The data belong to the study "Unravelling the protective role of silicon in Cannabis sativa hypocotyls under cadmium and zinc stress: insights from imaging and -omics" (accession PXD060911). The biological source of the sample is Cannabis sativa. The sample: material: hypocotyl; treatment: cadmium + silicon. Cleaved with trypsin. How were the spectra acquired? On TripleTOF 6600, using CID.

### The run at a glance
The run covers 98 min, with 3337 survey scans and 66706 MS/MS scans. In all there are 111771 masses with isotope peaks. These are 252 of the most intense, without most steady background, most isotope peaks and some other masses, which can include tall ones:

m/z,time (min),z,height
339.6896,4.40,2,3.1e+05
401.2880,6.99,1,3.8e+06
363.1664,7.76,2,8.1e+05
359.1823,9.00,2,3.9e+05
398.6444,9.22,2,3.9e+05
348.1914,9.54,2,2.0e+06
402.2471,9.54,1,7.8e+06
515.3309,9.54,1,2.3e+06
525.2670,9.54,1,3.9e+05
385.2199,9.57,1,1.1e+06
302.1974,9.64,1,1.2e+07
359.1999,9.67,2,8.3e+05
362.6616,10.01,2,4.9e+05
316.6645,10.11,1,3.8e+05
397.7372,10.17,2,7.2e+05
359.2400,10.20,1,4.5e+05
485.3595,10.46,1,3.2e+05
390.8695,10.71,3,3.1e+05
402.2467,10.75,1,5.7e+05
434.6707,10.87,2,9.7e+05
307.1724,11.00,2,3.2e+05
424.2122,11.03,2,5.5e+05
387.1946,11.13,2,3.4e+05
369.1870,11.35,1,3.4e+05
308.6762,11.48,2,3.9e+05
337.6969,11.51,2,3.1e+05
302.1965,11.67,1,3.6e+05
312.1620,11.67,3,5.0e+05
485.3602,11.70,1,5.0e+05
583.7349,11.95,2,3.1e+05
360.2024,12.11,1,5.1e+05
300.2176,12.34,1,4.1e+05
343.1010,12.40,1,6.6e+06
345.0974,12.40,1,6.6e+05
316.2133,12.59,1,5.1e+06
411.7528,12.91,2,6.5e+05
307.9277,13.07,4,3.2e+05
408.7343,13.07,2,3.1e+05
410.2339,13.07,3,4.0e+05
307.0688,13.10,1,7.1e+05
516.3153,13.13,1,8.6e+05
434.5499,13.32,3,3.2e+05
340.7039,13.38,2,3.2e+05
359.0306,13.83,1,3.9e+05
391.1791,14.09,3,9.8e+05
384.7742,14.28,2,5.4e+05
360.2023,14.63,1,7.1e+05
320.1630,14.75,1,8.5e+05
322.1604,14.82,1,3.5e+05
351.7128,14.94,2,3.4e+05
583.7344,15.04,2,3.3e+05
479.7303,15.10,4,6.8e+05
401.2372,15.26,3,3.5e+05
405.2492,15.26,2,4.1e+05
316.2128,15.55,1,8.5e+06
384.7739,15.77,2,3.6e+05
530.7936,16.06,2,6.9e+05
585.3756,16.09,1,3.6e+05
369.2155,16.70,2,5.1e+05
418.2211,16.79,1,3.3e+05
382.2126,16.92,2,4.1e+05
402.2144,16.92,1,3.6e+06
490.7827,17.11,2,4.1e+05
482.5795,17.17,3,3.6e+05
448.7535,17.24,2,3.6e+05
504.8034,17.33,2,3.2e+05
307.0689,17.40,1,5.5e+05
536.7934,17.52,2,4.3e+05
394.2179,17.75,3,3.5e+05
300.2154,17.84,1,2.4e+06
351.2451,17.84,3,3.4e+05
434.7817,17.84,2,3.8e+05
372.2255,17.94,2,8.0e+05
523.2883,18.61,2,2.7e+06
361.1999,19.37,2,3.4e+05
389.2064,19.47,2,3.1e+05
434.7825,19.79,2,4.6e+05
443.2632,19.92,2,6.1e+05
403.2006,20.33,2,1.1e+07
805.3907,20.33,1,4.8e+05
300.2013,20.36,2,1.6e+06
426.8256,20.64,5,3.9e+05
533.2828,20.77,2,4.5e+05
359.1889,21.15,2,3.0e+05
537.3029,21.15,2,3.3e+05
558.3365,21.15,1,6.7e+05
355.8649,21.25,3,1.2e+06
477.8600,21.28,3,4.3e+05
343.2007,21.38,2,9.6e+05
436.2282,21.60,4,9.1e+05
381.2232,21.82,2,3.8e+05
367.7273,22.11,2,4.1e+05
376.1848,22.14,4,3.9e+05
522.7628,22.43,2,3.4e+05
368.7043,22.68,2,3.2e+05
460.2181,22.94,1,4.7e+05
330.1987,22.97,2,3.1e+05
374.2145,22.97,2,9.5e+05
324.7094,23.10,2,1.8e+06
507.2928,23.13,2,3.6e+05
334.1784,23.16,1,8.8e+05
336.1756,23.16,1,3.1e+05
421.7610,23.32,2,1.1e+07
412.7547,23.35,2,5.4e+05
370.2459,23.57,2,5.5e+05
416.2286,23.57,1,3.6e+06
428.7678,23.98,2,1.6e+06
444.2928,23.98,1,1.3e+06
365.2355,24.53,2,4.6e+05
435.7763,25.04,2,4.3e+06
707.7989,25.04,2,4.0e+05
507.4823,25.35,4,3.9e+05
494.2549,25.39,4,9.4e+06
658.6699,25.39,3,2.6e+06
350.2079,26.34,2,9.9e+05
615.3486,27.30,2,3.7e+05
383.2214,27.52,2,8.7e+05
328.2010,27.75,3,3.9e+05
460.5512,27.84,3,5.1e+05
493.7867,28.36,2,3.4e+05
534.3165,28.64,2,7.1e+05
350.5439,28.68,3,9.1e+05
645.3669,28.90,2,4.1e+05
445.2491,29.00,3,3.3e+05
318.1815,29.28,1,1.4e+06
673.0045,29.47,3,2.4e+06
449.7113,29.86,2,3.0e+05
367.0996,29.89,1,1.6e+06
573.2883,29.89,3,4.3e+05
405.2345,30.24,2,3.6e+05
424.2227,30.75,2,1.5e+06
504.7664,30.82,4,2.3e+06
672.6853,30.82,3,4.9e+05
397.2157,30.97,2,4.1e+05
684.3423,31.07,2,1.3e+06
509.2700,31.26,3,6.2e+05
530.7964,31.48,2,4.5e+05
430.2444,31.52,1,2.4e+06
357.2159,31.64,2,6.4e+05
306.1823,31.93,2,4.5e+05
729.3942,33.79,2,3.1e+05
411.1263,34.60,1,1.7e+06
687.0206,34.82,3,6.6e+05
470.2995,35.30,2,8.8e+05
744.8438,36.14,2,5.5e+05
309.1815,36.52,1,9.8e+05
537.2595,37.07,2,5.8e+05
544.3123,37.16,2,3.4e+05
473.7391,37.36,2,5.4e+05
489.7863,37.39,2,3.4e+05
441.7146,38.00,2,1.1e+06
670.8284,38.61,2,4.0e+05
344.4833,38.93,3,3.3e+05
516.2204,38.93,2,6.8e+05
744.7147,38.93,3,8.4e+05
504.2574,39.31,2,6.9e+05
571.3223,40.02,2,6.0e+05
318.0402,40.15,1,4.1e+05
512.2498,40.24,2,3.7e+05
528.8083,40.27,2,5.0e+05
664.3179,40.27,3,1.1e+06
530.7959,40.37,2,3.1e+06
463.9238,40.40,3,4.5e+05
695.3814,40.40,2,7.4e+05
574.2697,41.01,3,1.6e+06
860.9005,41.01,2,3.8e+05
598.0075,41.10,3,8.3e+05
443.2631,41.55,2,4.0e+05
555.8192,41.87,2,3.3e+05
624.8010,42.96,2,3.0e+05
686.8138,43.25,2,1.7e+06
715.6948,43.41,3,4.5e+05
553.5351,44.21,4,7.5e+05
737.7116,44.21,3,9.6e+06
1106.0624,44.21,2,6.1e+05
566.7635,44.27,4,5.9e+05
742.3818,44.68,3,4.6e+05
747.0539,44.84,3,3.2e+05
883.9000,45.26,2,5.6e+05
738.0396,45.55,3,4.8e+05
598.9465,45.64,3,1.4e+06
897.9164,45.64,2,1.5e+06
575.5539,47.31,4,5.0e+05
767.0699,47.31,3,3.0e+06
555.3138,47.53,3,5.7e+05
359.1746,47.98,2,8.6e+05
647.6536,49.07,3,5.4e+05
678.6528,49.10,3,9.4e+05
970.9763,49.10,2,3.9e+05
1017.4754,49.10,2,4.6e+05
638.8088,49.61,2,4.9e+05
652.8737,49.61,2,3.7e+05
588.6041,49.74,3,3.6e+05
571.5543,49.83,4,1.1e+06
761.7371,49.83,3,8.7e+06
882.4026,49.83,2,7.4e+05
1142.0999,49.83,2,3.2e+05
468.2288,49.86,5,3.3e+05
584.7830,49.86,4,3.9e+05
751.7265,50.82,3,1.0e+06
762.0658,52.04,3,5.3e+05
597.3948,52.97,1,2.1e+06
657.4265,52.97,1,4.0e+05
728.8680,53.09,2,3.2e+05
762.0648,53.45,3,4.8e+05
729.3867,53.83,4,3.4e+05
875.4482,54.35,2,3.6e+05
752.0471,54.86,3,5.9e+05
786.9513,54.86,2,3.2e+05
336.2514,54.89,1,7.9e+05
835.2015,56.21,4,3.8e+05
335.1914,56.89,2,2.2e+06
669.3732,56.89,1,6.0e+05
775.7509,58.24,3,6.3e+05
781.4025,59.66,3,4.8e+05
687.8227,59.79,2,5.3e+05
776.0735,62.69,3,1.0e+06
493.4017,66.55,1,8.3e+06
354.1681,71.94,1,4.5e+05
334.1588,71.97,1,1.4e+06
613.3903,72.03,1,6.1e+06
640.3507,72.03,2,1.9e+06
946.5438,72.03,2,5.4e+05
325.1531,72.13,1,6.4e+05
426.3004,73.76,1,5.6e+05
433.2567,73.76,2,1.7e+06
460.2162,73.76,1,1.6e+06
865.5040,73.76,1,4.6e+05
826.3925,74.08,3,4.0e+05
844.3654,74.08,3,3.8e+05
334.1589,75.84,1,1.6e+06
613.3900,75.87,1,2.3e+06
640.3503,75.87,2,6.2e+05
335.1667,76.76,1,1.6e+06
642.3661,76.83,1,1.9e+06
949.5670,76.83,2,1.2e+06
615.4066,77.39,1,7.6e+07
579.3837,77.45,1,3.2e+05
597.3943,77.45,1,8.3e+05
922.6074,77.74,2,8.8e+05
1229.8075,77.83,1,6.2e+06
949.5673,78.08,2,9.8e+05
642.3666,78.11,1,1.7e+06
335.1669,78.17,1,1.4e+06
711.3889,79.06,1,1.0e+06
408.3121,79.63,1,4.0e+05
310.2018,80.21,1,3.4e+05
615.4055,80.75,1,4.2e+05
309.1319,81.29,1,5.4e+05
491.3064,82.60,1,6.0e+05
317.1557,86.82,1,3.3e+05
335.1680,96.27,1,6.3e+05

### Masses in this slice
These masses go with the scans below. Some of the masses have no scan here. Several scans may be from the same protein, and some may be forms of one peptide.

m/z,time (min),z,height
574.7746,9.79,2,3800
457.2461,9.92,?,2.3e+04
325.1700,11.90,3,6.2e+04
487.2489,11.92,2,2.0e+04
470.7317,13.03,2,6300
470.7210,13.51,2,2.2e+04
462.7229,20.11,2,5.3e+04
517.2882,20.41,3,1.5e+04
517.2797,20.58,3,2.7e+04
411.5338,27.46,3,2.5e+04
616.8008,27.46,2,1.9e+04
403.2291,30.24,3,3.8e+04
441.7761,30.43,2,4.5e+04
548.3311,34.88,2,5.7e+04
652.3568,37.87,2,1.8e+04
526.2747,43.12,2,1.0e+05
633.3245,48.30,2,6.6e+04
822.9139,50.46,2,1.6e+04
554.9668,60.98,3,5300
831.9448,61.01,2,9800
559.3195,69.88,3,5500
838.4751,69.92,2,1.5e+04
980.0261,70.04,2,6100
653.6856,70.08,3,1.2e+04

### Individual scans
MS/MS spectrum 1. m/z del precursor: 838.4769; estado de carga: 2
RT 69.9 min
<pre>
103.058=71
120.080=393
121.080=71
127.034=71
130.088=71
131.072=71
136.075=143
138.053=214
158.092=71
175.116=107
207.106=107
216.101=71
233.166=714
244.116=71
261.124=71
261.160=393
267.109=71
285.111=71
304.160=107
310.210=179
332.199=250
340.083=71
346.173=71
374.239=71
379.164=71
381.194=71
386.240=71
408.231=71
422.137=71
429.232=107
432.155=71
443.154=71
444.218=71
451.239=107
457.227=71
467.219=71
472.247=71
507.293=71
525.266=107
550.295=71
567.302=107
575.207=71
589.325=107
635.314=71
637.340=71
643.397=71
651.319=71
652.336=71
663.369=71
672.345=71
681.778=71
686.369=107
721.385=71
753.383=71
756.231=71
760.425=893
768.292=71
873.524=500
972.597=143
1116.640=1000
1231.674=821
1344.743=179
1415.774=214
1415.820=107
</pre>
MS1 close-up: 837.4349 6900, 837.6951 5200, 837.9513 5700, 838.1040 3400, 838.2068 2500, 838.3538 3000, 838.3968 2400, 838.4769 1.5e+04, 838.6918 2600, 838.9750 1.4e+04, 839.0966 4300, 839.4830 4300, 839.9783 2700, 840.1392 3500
Identified fragments: [(175.116, "y1 +R"), (304.160, "y2 +E"), (451.239, "y3 +F"), (550.295, "y4 +V"), (663.369, "y5 +L"), (760.425, "y6 +P"), (873.524, "y7 +L"), (972.597, "y8 +V"), (1116.640, "y10 +GS"), (1231.674, "y11 +D"), (1344.743, "y12 +L"), (1415.774, "y13 +A"), (261.160, "b2 +FL"), (332.199, "b3 +A"), (158.092, "y1-NH3"), (233.166, "a2"), (310.210, "int(VLP)"), (120.080, "imm F")]
Interpretation: FLALDGSVLPLVFER
Assignment confidence: near certain
Other candidates: none
Protein: Uncharacterized protein (F8388_006799, A0A7J6GV87)

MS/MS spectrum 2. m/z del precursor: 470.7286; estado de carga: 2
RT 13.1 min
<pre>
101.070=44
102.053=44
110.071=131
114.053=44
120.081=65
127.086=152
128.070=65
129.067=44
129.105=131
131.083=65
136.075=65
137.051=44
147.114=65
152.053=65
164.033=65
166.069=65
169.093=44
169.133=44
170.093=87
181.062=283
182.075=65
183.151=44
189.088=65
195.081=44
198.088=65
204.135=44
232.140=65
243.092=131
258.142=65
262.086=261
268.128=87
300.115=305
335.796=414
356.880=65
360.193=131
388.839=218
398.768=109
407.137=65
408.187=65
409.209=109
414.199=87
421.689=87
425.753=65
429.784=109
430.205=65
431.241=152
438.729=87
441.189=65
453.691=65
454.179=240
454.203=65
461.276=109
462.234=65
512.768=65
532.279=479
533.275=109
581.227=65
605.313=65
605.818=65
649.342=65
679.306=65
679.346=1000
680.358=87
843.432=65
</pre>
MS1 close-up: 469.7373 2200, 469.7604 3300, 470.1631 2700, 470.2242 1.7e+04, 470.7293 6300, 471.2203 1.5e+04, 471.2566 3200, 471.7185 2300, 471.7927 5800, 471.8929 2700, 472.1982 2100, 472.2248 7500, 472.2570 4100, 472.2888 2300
Identified fragments: [(232.140, "y2 +GR"), (360.193, "y3 +Q"), (431.241, "y4 +A"), (532.279, "y5 +T"), (679.346, "y6 +F"), (262.086, "b2 +NM[Oxidation]"), (198.088, "b2-CH4SO"), (101.070, "imm Q"), (120.081, "imm F")]
Interpretation: NM[Oxidation]FTAQGR
Assignment confidence: very likely
Other candidates: none
Protein: Pectinesterase (G4B88_010707, A0A7J6F7E8)

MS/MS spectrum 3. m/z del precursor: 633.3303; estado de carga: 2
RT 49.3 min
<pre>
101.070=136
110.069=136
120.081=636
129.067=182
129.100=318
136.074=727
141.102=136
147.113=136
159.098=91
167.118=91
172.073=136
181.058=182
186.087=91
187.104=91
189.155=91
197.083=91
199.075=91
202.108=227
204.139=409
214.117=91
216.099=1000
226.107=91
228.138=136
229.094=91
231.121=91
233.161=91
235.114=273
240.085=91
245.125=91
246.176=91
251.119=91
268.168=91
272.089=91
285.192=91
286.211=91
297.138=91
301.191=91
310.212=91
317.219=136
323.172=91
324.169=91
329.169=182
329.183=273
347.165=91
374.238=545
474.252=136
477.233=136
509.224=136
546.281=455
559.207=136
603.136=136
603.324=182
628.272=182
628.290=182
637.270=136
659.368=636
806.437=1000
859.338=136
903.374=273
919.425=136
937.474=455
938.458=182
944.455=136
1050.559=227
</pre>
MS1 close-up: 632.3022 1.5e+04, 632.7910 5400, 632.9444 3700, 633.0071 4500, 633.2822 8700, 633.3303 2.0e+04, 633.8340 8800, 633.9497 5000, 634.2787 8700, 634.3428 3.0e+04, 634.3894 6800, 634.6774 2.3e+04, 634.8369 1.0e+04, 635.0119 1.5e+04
Identified fragments: [(147.113, "y1 +K"), (317.219, "y3 +IG"), (374.238, "y4 +G"), (546.281, "y6 +GD"), (659.368, "y7 +L"), (806.437, "y8 +F"), (937.474, "y9 +M"), (1050.559, "y10 +L"), (216.099, "b2 +TN"), (329.183, "b3 +L"), (129.100, "y1-H2O"), (301.191, "a3"), (120.081, "imm F")]
Interpretation: TNLMFLGDGIGK
Assignment confidence: near certain
Other candidates: none
Protein: Pectinesterase (G4B88_010707, A0A7J6F7E8)

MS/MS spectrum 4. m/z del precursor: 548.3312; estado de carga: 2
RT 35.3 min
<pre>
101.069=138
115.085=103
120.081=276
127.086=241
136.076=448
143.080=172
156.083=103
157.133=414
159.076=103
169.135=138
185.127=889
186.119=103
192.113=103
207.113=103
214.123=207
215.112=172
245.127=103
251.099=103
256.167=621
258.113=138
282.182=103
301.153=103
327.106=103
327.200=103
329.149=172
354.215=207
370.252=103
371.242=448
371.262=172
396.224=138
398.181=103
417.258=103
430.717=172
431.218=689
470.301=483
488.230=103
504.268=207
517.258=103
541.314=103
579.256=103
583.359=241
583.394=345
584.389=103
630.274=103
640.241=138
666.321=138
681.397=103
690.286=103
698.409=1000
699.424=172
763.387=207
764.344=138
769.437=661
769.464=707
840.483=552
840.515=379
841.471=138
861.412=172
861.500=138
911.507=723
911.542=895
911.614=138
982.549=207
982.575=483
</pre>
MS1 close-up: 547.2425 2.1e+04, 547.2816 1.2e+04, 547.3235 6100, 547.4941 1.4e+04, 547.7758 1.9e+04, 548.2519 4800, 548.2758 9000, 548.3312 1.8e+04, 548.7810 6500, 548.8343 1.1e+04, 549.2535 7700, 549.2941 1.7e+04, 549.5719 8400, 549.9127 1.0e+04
Identified fragments: [(371.242, "y3 +PVR"), (470.301, "y4 +V"), (583.394, "y5 +L"), (698.409, "y6 +D"), (769.464, "y7 +A"), (840.483, "y8 +A"), (911.542, "y9 +A"), (982.575, "y10 +A"), (185.127, "b2 +LA"), (256.167, "b3 +A"), (327.200, "b4 +A"), (354.215, "y3-NH3"), (681.397, "y6-NH3"), (157.133, "a2"), (143.080, "int(AA)"), (329.149, "int(AAAD)")]
Interpretation: LAAAADLVPVR
Assignment confidence: near certain
Other candidates: none
Protein: Pectinesterase (G4B88_010707, A0A7J6F7E8)

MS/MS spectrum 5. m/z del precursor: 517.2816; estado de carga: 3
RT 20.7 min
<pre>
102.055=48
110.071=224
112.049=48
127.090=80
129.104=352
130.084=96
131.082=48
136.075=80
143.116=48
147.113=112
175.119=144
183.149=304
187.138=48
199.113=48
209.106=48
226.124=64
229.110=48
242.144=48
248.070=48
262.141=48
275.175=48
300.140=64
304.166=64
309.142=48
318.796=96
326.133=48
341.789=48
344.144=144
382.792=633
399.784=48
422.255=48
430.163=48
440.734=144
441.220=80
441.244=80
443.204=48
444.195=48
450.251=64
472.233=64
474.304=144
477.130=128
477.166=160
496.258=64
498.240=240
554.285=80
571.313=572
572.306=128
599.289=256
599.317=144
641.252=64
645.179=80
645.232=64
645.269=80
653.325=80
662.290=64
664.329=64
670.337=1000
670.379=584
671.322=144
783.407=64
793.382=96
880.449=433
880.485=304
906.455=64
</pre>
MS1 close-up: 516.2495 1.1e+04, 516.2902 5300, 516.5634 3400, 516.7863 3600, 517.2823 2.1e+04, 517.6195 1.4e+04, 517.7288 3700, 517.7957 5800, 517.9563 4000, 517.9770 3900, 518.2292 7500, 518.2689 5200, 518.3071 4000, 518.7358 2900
Identified fragments: [(175.119, "y1 +R"), (304.166, "y2 +E"), (441.220, "y3 +H"), (498.240, "y4 +G"), (599.289, "y5 +T"), (670.337, "y6 +A"), (783.407, "y7 +I"), (880.449, "y8 +P"), (440.734, "y8(2+)"), (472.233, "b4"), (571.313, "b5 +V"), (670.379, "b6 +V"), (653.325, "y12-NH3(2+)"), (554.285, "b5-NH3"), (326.133, "int(VED-H2O)"), (344.144, "int(VED)"), (102.055, "imm E"), (110.071, "imm H")]
Interpretation: KVEDVVPIATGHER
Assignment confidence: near certain
Other candidates: none
Protein: (6-4)DNA photolyase (A0A803P013)

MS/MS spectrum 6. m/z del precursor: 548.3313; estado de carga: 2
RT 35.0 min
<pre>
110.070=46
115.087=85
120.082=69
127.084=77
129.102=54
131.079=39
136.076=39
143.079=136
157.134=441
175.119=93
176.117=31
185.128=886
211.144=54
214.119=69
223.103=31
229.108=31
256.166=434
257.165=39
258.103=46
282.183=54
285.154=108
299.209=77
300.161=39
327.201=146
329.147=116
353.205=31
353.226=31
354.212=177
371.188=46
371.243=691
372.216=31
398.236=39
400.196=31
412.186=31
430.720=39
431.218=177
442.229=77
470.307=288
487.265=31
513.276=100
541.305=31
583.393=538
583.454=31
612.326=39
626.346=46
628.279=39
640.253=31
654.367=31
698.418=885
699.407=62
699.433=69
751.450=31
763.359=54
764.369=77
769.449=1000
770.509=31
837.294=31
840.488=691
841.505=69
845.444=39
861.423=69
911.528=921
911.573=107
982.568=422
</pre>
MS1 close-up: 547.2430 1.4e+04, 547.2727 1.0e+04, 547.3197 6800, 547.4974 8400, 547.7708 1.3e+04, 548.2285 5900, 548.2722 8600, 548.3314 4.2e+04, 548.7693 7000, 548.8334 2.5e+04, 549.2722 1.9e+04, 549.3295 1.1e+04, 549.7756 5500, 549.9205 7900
The same precursor as scan 4 and at about the same time. Recurring here: scan 4's y3, y4, y5, y6, y7, y8, y9 and y10.
Identified fragments: [(175.119, "y1 +R"), (371.243, "y3 +PV"), (470.307, "y4 +V"), (583.393, "y5 +L"), (698.418, "y6 +D"), (769.449, "y7 +A"), (840.488, "y8 +A"), (911.528, "y9 +A"), (982.568, "y10 +A"), (185.128, "b2 +LA"), (256.166, "b3 +A"), (327.201, "b4 +A"), (398.236, "b5 +A"), (626.346, "b7 +DL"), (257.165, "y2-NH3"), (353.226, "y3-H2O"), (354.212, "y3-NH3"), (751.450, "y7-H2O"), (157.134, "a2"), (299.209, "a4"), (214.119, "int(AAA)"), (285.154, "int(AAAA)"), (329.147, "int(AAAD)")]
Interpretation: LAAAADLVPVR
Assignment confidence: near certain
Other candidates: none
Protein: Pectinesterase (G4B88_010707, A0A7J6F7E8)

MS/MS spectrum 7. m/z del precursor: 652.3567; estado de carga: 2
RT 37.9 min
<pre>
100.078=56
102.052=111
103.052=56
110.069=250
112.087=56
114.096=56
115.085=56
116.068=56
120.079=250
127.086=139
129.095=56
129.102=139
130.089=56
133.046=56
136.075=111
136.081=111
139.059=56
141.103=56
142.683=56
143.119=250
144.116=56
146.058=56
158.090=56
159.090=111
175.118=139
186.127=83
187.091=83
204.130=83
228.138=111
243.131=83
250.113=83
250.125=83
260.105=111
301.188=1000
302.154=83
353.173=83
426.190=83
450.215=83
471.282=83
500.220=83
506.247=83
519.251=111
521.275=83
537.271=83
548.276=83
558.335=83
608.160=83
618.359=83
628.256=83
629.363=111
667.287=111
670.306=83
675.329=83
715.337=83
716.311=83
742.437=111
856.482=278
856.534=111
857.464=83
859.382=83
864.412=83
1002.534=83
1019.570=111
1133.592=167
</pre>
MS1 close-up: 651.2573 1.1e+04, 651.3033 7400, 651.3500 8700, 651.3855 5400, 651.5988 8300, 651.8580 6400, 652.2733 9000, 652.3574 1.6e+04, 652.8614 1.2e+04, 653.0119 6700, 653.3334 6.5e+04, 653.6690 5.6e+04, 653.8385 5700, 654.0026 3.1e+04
Identified fragments: [(301.188, "y3 +PGK"), (558.335, "y6 +SGL"), (629.363, "y7 +A"), (742.437, "y8 +L"), (856.482, "y9 +N"), (1019.570, "y10 +Y"), (1133.592, "y11 +N"), (129.102, "y1-H2O"), (1002.534, "y10-NH3"), (143.119, "a2"), (136.075, "imm Y")]
Interpretation: GINYNLASGLPGK
Assignment confidence: near certain
Other candidates: none
Protein: Non-specific lipid-transfer protein (F8388_022035, A0A7J6G7W7)

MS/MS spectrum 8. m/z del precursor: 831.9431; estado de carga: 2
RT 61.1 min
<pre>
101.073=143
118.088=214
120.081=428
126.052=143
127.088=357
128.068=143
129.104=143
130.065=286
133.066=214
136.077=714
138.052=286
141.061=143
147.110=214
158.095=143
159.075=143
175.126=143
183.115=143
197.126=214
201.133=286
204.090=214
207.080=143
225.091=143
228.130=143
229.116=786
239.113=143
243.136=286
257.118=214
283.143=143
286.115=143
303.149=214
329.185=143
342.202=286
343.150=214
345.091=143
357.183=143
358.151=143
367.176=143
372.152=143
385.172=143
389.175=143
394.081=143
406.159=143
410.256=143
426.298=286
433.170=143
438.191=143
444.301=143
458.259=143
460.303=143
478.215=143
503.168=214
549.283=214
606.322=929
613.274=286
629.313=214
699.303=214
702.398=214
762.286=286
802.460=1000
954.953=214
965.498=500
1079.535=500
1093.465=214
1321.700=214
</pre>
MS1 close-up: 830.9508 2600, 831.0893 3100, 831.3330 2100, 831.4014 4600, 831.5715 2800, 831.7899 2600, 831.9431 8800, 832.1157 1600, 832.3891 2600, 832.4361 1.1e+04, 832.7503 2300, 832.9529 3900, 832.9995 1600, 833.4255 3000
Identified fragments: [(147.110, "y1 +K"), (606.322, "y6"), (802.460, "y8 +PV"), (965.498, "y9 +Y"), (1079.535, "y10 +N"), (1321.700, "y12 +EI"), (229.116, "b2 +DL"), (342.202, "b3 +L"), (120.081, "imm F"), (136.077, "imm Y")]
Interpretation: DLLEINYPVGPFGTK
Assignment confidence: near certain
Other candidates: none
Protein: (6-4)DNA photolyase (A0A803P013)

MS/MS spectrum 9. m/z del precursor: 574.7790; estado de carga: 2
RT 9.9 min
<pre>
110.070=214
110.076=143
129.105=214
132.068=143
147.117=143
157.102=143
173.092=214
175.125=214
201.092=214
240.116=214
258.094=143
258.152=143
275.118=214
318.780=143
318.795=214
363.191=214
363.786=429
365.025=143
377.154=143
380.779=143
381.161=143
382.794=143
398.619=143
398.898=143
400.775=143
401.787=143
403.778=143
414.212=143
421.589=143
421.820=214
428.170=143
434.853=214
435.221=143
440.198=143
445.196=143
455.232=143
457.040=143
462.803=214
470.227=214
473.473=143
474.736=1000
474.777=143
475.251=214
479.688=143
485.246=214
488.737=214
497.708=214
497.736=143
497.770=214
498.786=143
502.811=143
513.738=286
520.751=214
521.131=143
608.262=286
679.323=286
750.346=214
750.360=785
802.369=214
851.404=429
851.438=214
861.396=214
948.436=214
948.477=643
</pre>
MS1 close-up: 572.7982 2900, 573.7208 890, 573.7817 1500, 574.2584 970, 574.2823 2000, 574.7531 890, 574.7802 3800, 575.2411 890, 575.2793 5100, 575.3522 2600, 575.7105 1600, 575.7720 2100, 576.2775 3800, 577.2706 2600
Identified fragments: [(363.191, "y3 +SEK"), (679.323, "y7"), (750.360, "y8 +A"), (851.404, "y9 +T"), (948.477, "y10 +P"), (474.736, "y10(2+)"), (470.227, "b5"), (173.092, "a2")]
Interpretation: AEPTAAGSTSEK
Assignment confidence: very likely
Other candidates: none
Protein: Clathrin light chain (G4B88_020266, A0A7J6GWU2)

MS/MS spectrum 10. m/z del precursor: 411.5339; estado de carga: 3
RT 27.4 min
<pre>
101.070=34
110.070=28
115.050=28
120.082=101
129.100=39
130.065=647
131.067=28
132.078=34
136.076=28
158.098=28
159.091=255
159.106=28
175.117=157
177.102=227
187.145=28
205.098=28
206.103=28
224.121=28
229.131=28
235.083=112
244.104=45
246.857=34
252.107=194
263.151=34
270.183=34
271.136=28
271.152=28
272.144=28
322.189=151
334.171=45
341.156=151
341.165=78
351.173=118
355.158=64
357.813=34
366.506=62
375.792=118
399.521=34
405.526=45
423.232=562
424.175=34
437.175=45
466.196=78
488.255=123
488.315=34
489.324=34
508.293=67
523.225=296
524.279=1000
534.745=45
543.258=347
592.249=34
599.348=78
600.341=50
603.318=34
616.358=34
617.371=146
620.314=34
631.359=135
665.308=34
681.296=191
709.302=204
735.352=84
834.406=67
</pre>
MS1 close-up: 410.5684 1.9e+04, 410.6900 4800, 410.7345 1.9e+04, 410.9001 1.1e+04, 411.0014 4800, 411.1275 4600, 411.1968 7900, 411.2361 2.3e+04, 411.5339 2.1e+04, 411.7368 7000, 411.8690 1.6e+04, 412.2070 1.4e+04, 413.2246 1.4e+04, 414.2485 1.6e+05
Identified fragments: [(175.117, "y1 +R"), (322.189, "y2 +F"), (423.232, "y3 +T"), (524.279, "y4 +T"), (252.107, "b2 +NH"), (351.173, "b3 +V"), (466.196, "b4 +D"), (523.225, "b5 +G"), (709.302, "b6 +W"), (355.158, "b6(2+)"), (235.083, "b2-NH3"), (405.526, "prec-H2O(3+)"), (244.104, "int(GW)"), (110.070, "imm H"), (120.082, "imm F"), (159.091, "imm W")]
Interpretation: NHVDGWTTFR
Assignment confidence: near certain
Other candidates: none
Protein: Pectinesterase (G4B88_010707, A0A7J6F7E8)

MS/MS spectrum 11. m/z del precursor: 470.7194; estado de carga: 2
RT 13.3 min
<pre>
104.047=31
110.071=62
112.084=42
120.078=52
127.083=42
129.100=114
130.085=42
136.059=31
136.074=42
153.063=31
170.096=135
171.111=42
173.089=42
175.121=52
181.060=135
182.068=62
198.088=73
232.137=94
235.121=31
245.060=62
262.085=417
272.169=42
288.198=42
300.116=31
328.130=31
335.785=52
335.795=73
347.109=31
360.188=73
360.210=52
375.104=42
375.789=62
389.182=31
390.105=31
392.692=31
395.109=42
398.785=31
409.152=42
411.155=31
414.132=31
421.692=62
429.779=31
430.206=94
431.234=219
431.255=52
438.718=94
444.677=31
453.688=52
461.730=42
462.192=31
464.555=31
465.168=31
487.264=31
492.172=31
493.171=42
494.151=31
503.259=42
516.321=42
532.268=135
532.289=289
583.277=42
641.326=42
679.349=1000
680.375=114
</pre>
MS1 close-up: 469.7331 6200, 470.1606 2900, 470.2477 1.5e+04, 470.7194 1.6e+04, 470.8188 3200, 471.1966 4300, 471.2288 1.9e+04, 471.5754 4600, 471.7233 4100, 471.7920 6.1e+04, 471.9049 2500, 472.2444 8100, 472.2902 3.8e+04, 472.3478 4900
Same precursor as scan 2 and at about the same time. Recurring here: that scan's b2, y2, y4, y5 and y6.
Identified fragments: [(175.121, "y1 +R"), (232.137, "y2 +G"), (431.234, "y4 +AQ"), (532.289, "y5 +T"), (679.349, "y6 +F"), (262.085, "b2 +NM[Oxidation]"), (409.152, "b3 +F"), (198.088, "b2-CH4SO"), (245.060, "b2-NH3"), (493.171, "b4-NH3"), (438.718, "prec-CH4SO(2+)"), (173.089, "int(TA)"), (120.078, "imm F")]
Interpretation: NM[Oxidation]FTAQGR
Assignment confidence: very likely
Other candidates: none
Protein: Pectinesterase (G4B88_010707, A0A7J6F7E8)

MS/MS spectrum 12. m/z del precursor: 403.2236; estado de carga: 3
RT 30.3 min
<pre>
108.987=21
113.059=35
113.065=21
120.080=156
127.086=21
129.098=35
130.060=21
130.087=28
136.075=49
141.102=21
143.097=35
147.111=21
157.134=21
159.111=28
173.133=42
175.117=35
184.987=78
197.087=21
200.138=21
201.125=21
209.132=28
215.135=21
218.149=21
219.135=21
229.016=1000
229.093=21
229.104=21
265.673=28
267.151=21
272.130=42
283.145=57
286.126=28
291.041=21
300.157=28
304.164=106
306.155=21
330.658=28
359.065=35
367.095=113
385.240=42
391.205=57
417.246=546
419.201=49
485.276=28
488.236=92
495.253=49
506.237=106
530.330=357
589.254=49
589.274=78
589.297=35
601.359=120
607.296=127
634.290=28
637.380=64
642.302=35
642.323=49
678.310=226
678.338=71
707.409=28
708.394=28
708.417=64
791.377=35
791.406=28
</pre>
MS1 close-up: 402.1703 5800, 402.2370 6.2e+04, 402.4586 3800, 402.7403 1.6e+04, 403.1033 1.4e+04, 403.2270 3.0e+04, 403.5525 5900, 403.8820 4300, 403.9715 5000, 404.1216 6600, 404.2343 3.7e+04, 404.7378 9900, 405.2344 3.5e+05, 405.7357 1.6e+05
Identified fragments: [(175.117, "y1 +R"), (304.164, "y2 +E"), (417.246, "y3 +L"), (530.330, "y4 +I"), (265.673, "y4(2+)"), (601.359, "y5 +A"), (419.201, "b3 +RDF"), (506.237, "b4 +S"), (678.310, "b6 +TA"), (791.406, "b7 +I"), (589.274, "b5-H2O"), (330.658, "b6-H2O(2+)"), (391.205, "a3"), (120.080, "imm F")]
Interpretation: RDFSTAILER
Assignment confidence: near certain
Other candidates: none
Protein: Uncharacterized protein (G4B88_008078, A0A7J6I746)

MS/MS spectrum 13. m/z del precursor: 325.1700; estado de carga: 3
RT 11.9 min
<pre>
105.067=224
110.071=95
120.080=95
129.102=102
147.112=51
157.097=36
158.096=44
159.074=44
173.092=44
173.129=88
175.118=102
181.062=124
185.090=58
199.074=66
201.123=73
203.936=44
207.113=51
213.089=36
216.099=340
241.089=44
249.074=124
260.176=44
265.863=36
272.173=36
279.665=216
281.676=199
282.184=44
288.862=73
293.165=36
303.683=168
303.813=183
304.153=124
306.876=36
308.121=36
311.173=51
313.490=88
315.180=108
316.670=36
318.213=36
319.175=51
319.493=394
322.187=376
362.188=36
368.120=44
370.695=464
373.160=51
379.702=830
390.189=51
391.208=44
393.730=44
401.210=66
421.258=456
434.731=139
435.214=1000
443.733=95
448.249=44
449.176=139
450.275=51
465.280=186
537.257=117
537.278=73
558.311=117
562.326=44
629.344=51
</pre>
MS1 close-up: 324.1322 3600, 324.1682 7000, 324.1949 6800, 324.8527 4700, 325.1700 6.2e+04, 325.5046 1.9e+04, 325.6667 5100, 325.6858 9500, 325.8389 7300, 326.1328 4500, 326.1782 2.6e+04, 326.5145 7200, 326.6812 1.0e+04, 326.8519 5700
Identified fragments: [(175.118, "y1 +R"), (322.187, "y2 +F"), (421.258, "y3 +V"), (558.311, "y4 +H"), (279.665, "y4(2+)"), (629.344, "y5 +A"), (315.180, "y5(2+)"), (379.702, "y6(2+) +E"), (443.733, "y7(2+) +Q"), (216.099, "b2 +SQ"), (370.695, "y6-H2O(2+)"), (434.731, "y7-H2O(2+)"), (435.214, "y7-NH3(2+)"), (199.074, "b2-NH3"), (319.493, "prec-NH3(3+)"), (110.071, "imm H"), (120.080, "imm F")]
Interpretation: SQEAHVFR
Assignment confidence: near certain
Other candidates: none
Protein: Beta-galactosidase (G4B88_013723, A0A7J6HTJ7)

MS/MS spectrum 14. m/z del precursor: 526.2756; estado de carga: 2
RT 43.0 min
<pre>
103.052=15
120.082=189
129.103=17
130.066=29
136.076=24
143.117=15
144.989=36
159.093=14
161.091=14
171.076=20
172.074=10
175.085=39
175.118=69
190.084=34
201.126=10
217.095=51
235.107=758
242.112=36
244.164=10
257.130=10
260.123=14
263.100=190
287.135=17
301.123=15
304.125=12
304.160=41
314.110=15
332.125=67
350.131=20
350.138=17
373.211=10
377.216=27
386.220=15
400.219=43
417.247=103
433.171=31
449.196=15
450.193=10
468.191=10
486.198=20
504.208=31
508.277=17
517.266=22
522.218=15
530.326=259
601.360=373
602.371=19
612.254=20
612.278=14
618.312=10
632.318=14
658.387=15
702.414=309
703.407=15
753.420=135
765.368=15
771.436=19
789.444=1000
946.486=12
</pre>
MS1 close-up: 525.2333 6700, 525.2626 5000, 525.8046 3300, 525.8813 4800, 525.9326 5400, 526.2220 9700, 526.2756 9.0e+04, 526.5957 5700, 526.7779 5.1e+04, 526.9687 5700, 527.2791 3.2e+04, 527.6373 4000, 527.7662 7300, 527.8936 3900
Compared with scan 12, the neutral mass is about 156.11 Da lighter. The peaks in common include scan 12's y1, y2, y3, y4 and y5.
Identified fragments: [(175.118, "y1 +R"), (304.160, "y2 +E"), (417.247, "y3 +L"), (530.326, "y4 +I"), (601.360, "y5 +A"), (702.414, "y6 +T"), (789.444, "y7 +S"), (263.100, "b2 +DF"), (350.138, "b3 +S"), (522.218, "b5 +TA"), (287.135, "y2-NH3"), (400.219, "y3-NH3"), (771.436, "y7-H2O"), (386.220, "y7-H2O(2+)"), (332.125, "b3-H2O"), (433.171, "b4-H2O"), (504.208, "b5-H2O"), (235.107, "a2"), (517.266, "prec-H2O(2+)"), (242.112, "int(STA-H2O)"), (260.123, "int(STA)"), (120.082, "imm F")]
Interpretation: DFSTAILER
Assignment confidence: near certain
Other candidates: none
Protein: Uncharacterized protein (G4B88_008078, A0A7J6I746)

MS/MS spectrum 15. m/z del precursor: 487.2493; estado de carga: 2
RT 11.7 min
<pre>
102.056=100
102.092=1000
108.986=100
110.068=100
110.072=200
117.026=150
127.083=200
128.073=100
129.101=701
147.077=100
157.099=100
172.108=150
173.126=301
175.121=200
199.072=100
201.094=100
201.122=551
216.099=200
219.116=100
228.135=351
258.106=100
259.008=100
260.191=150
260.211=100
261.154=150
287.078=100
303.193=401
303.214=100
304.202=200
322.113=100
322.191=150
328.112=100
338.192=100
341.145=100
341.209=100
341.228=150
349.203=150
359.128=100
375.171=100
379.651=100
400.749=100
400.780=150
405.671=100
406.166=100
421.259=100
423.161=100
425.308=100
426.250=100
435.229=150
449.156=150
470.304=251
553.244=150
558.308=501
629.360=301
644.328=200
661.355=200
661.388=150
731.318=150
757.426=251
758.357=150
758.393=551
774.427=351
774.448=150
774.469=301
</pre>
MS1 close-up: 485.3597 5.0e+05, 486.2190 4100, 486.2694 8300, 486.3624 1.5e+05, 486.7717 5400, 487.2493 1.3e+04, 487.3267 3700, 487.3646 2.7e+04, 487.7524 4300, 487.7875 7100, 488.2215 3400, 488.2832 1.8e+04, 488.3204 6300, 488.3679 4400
Same neutral mass as scan 13, at another charge and at about the same time. Shared peaks include that scan's b2, y1, y2, y3 and y4.
Identified fragments: [(175.121, "y1 +R"), (322.191, "y2 +F"), (421.259, "y3 +V"), (558.308, "y4 +H"), (629.360, "y5 +A"), (758.393, "y6 +E"), (216.099, "b2 +SQ"), (553.244, "b5 +EAH"), (435.229, "y7-NH3(2+)"), (199.072, "b2-NH3"), (328.112, "b3-NH3"), (102.056, "imm E"), (110.072, "imm H")]
Interpretation: SQEAHVFR
Assignment confidence: near certain
Other candidates: none
Protein: Beta-galactosidase (G4B88_013723, A0A7J6HTJ7)

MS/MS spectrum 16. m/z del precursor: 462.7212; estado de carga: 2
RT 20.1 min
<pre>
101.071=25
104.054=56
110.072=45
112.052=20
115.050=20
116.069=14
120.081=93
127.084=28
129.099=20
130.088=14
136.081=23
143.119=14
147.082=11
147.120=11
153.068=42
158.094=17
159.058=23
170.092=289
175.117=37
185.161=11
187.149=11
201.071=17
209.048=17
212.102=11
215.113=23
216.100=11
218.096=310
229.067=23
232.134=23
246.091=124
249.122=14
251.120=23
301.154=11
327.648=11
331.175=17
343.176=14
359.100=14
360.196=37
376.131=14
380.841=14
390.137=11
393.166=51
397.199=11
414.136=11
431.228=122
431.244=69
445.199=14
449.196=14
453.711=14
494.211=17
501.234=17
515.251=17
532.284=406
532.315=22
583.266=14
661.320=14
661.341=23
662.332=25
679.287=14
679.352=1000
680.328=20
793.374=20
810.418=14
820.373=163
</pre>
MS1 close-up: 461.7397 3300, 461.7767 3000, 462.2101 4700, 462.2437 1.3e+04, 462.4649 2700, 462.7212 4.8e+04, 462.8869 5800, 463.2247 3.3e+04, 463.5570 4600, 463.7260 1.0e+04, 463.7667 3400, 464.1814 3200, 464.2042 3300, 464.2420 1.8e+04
Compared with scan 11, the neutral mass is about 16.00 Da lighter. The peaks in common include that scan's y1, y4, y5 and y6. Moved by the same mass: that scan's b2 to 246.091, b3 to 393.166.
Identified fragments: [(175.117, "y1 +R"), (360.196, "y3 +QG"), (431.244, "y4 +A"), (532.284, "y5 +T"), (679.352, "y6 +F"), (246.091, "b2 +NM"), (393.166, "b3 +F"), (494.211, "b4 +T"), (158.094, "y1-NH3"), (215.113, "y2-NH3"), (343.176, "y3-NH3"), (515.251, "y5-NH3"), (661.341, "y6-H2O"), (662.332, "y6-NH3"), (331.175, "y6-H2O(2+)"), (793.374, "y7-NH3"), (229.067, "b2-NH3"), (376.131, "b3-NH3"), (218.096, "a2"), (453.711, "prec-H2O(2+)"), (249.122, "int(FT)"), (301.154, "int(TAQ)"), (101.071, "imm Q"), (104.054, "imm M"), (120.081, "imm F")]
Interpretation: NMFTAQGR
Assignment confidence: near certain
Other candidates: none
Protein: Pectinesterase (G4B88_010707, A0A7J6F7E8)

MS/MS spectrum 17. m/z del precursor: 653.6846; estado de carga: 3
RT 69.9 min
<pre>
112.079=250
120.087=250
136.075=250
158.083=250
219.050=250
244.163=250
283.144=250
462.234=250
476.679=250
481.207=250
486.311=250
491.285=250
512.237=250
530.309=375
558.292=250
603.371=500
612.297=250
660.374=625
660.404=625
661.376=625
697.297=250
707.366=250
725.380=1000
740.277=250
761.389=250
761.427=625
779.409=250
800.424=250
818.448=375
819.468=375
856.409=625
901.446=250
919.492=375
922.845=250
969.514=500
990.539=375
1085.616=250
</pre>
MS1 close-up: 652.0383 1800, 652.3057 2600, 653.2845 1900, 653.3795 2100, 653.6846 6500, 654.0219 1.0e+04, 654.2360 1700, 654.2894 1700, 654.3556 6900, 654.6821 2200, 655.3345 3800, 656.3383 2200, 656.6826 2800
Identified fragments: [(603.371, "y5"), (660.374, "y6 +G"), (761.427, "y7 +T"), (818.448, "y8 +G"), (919.492, "y9 +T"), (990.539, "y10 +A"), (612.297, "b6"), (725.380, "b7 +I"), (856.409, "b8 +M"), (969.514, "b9 +L"), (1085.616, "y11-H2O"), (481.207, "b5-H2O"), (707.366, "b7-H2O")]
Interpretation: DPNATIIMLATGTGIAPFR
Assignment confidence: near certain
Other candidates: none
Protein: Ferredoxin--NADP reductase, chloroplastic (A0A803NGX6)

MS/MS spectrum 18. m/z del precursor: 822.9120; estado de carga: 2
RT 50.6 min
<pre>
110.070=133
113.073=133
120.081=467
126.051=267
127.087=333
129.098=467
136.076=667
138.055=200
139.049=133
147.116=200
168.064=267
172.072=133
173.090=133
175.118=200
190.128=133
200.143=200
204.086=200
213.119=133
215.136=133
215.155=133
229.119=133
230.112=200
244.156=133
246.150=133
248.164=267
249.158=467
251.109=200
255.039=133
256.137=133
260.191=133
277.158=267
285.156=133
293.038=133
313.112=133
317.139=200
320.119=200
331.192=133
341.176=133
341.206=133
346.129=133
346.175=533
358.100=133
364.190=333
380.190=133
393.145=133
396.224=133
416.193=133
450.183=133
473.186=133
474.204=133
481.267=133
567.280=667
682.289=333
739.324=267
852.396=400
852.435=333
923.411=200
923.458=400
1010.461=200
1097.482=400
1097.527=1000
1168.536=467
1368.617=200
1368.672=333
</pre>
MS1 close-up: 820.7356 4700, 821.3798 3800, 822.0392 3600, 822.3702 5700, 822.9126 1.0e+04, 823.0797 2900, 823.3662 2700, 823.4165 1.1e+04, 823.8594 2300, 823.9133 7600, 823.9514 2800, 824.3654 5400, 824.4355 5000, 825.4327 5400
Identified fragments: [(147.116, "y1 +K"), (248.164, "y2 +T"), (567.280, "y5 +FGD"), (739.324, "y7 +GD"), (852.396, "y8 +L"), (923.458, "y9 +A"), (1010.461, "y10 +S"), (1097.527, "y11 +S"), (1168.536, "y12 +A"), (1368.672, "y14 +SI"), (277.158, "b2 +LY"), (364.190, "b3 +S"), (346.175, "b3-H2O"), (249.158, "a2"), (120.081, "imm F"), (136.076, "imm Y")]
Interpretation: LYSIASSALGDFGDTK
Assignment confidence: near certain
Other candidates: none
Protein: Ferredoxin--NADP reductase, chloroplastic (A0A803NGX6)

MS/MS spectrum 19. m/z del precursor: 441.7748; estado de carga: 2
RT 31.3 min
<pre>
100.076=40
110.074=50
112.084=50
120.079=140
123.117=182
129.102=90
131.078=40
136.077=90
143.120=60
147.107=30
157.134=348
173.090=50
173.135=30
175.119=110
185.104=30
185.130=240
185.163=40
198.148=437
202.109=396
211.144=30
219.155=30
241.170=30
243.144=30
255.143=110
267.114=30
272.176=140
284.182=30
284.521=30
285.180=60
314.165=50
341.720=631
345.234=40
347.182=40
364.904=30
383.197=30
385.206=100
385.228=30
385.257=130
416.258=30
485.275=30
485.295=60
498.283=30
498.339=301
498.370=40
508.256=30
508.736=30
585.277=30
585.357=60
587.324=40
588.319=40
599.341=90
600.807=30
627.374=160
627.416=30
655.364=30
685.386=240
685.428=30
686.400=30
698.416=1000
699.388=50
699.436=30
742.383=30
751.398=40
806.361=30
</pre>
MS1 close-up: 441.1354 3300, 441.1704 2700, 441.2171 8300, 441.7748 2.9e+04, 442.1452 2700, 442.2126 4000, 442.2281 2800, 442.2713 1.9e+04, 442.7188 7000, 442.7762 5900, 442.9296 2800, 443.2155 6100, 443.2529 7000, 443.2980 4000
Identified fragments: [(175.119, "y1 +R"), (272.176, "y2 +P"), (385.257, "y3 +I"), (498.339, "y4 +I"), (627.374, "y5 +E"), (698.416, "y6 +A"), (185.130, "b2 +AI"), (385.206, "b4 +AE"), (498.283, "b5 +I"), (255.143, "y2-NH3"), (157.134, "a2"), (211.144, "int(IP)")]
Interpretation: AIAEIIPR
Assignment confidence: near certain
Other candidates: none
Protein: Clathrin light chain (G4B88_020266, A0A7J6GWU2)

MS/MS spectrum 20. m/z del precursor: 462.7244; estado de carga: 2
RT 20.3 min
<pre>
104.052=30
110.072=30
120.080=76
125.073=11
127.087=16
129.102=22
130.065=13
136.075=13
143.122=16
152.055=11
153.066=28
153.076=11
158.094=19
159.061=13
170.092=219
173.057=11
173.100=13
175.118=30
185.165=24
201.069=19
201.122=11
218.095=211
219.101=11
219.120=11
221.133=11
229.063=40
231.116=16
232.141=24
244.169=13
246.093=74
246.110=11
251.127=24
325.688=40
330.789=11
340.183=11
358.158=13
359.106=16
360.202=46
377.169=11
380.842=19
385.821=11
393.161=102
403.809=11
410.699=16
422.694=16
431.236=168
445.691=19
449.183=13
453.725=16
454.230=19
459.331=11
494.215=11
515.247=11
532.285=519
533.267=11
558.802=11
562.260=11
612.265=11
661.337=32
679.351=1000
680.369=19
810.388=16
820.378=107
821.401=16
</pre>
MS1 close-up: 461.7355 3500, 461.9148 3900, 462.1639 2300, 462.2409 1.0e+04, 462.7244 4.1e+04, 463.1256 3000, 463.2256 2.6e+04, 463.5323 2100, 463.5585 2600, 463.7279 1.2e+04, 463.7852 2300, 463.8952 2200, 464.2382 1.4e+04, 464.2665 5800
The same precursor as scan 16 and at about the same time. Shared peaks include that scan's b2, b3, b4, y1, y3, y4, y5 and y6.
Identified fragments: [(175.118, "y1 +R"), (232.141, "y2 +G"), (360.202, "y3 +Q"), (431.236, "y4 +A"), (532.285, "y5 +T"), (679.351, "y6 +F"), (340.183, "y6(2+)"), (810.388, "y7 +M"), (246.093, "b2 +NM"), (393.161, "b3 +F"), (494.215, "b4 +T"), (158.094, "y1-NH3"), (515.247, "y5-NH3"), (661.337, "y6-H2O"), (229.063, "b2-NH3"), (218.095, "a2"), (453.725, "prec-H2O(2+)"), (104.052, "imm M"), (120.080, "imm F"), (219.101, "a2 isotope")]
Interpretation: NMFTAQGR
Assignment confidence: near certain
Other candidates: none
Protein: Pectinesterase (G4B88_010707, A0A7J6F7E8)

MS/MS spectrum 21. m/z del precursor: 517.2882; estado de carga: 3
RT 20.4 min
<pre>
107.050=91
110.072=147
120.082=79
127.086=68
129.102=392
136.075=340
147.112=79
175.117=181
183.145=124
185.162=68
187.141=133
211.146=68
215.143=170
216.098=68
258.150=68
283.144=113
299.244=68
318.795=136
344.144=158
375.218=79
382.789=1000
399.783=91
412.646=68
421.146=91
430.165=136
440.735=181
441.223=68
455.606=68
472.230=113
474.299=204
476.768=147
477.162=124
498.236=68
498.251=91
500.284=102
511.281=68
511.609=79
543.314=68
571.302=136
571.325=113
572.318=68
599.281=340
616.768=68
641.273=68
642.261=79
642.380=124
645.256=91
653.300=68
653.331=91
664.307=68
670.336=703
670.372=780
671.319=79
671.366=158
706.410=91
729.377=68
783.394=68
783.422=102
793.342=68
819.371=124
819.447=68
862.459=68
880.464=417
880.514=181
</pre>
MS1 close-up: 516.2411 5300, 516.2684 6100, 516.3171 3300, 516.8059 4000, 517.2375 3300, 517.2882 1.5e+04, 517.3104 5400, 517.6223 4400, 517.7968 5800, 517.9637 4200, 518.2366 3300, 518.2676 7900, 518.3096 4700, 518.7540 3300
Same precursor as scan 5 and at about the same time. The peaks in common include that scan's y1, y3, y4, y5, y6, y7, y8 and y8(2+).
Identified fragments: [(175.117, "y1 +R"), (441.223, "y3 +HE"), (498.236, "y4 +G"), (599.281, "y5 +T"), (670.336, "y6 +A"), (783.422, "y7 +I"), (880.464, "y8 +P"), (440.735, "y8(2+)"), (571.302, "b5"), (670.372, "b6 +V"), (880.514, "b8 +PI"), (653.300, "y6-NH3"), (862.459, "y8-H2O"), (653.331, "y12-NH3(2+)"), (211.146, "b2-NH3"), (375.218, "b7-H2O(2+)"), (543.314, "a5"), (642.380, "a6"), (511.281, "prec-H2O(3+)"), (511.609, "prec-NH3(3+)"), (344.144, "int(VED)"), (110.072, "imm H")]
Interpretation: KVEDVVPIATGHER
Assignment confidence: near certain
Other candidates: none
Protein: (6-4)DNA photolyase (A0A803P013)

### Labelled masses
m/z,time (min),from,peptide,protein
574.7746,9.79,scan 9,AEPTAAGSTSEK,Clathrin light chain (A0A7J6GWU2)
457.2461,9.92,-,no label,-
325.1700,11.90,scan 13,SQEAHVFR,Beta-galactosidase (A0A7J6HTJ7)
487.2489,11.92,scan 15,SQEAHVFR,Beta-galactosidase (A0A7J6HTJ7)
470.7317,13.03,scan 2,NM[Oxidation]FTAQGR,Pectinesterase (A0A7J6F7E8)
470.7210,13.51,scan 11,NM[Oxidation]FTAQGR,Pectinesterase (A0A7J6F7E8)
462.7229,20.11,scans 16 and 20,NMFTAQGR,Pectinesterase (A0A7J6F7E8)
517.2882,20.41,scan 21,KVEDVVPIATGHER,(6-4)DNA photolyase (A0A803P013)
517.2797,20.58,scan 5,KVEDVVPIATGHER,(6-4)DNA photolyase (A0A803P013)
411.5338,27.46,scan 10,NHVDGWTTFR,Pectinesterase (A0A7J6F7E8)
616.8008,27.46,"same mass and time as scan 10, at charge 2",NHVDGWTTFR,Pectinesterase (A0A7J6F7E8)
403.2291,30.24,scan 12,RDFSTAILER,Uncharacterized protein (A0A7J6I746)
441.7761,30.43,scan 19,AIAEIIPR,Clathrin light chain (A0A7J6GWU2)
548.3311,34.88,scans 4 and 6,LAAAADLVPVR,Pectinesterase (A0A7J6F7E8)
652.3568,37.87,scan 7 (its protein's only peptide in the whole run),GINYNLASGLPGK,Non-specific lipid-transfer protein (A0A7J6G7W7) (rests on one peptide)
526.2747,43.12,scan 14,DFSTAILER,Uncharacterized protein (A0A7J6I746)
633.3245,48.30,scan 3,TNLMFLGDGIGK,Pectinesterase (A0A7J6F7E8)
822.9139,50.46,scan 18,LYSIASSALGDFGDTK,"Ferredoxin--NADP reductase, chloroplastic (A0A803NGX6)"
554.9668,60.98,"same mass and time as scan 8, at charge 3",DLLEINYPVGPFGTK,(6-4)DNA photolyase (A0A803P013)
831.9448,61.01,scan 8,DLLEINYPVGPFGTK,(6-4)DNA photolyase (A0A803P013)
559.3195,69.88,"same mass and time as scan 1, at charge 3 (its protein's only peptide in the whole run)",FLALDGSVLPLVFER,Uncharacterized protein (A0A7J6GV87) (rests on one peptide)
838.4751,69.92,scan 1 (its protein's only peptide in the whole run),FLALDGSVLPLVFER,Uncharacterized protein (A0A7J6GV87) (rests on one peptide)
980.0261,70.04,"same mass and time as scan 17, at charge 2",DPNATIIMLATGTGIAPFR,"Ferredoxin--NADP reductase, chloroplastic (A0A803NGX6)"
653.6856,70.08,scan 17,DPNATIIMLATGTGIAPFR,"Ferredoxin--NADP reductase, chloroplastic (A0A803NGX6)"

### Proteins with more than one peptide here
- Scans 2, 3, 4, 6, 10, 11, 16 and 20: 4 peptides of Pectinesterase (G4B88_010707, A0A7J6F7E8). These scans cover residues 334-345, 353-362, 460-467 and 483-493 of its 597 residues.
- Scans 5, 8 and 21: 2 peptides of (6-4)DNA photolyase (A0A803P013). These scans cover residues 959-972 and 983-997 of its 1065 residues.
- Scans 9 and 19: 2 peptides of Clathrin light chain (G4B88_020266, A0A7J6GWU2). These scans cover residues 192-199 and 279-290 of its 325 residues.
- Scans 12 and 14: 2 peptides of Uncharacterized protein (G4B88_008078, A0A7J6I746). These scans cover residues 15-24 of its 805 residues.
- Scans 17 and 18: 2 peptides of Ferredoxin--NADP reductase, chloroplastic (A0A803NGX6). These scans cover residues 143-158 and 209-227 of its 496 residues.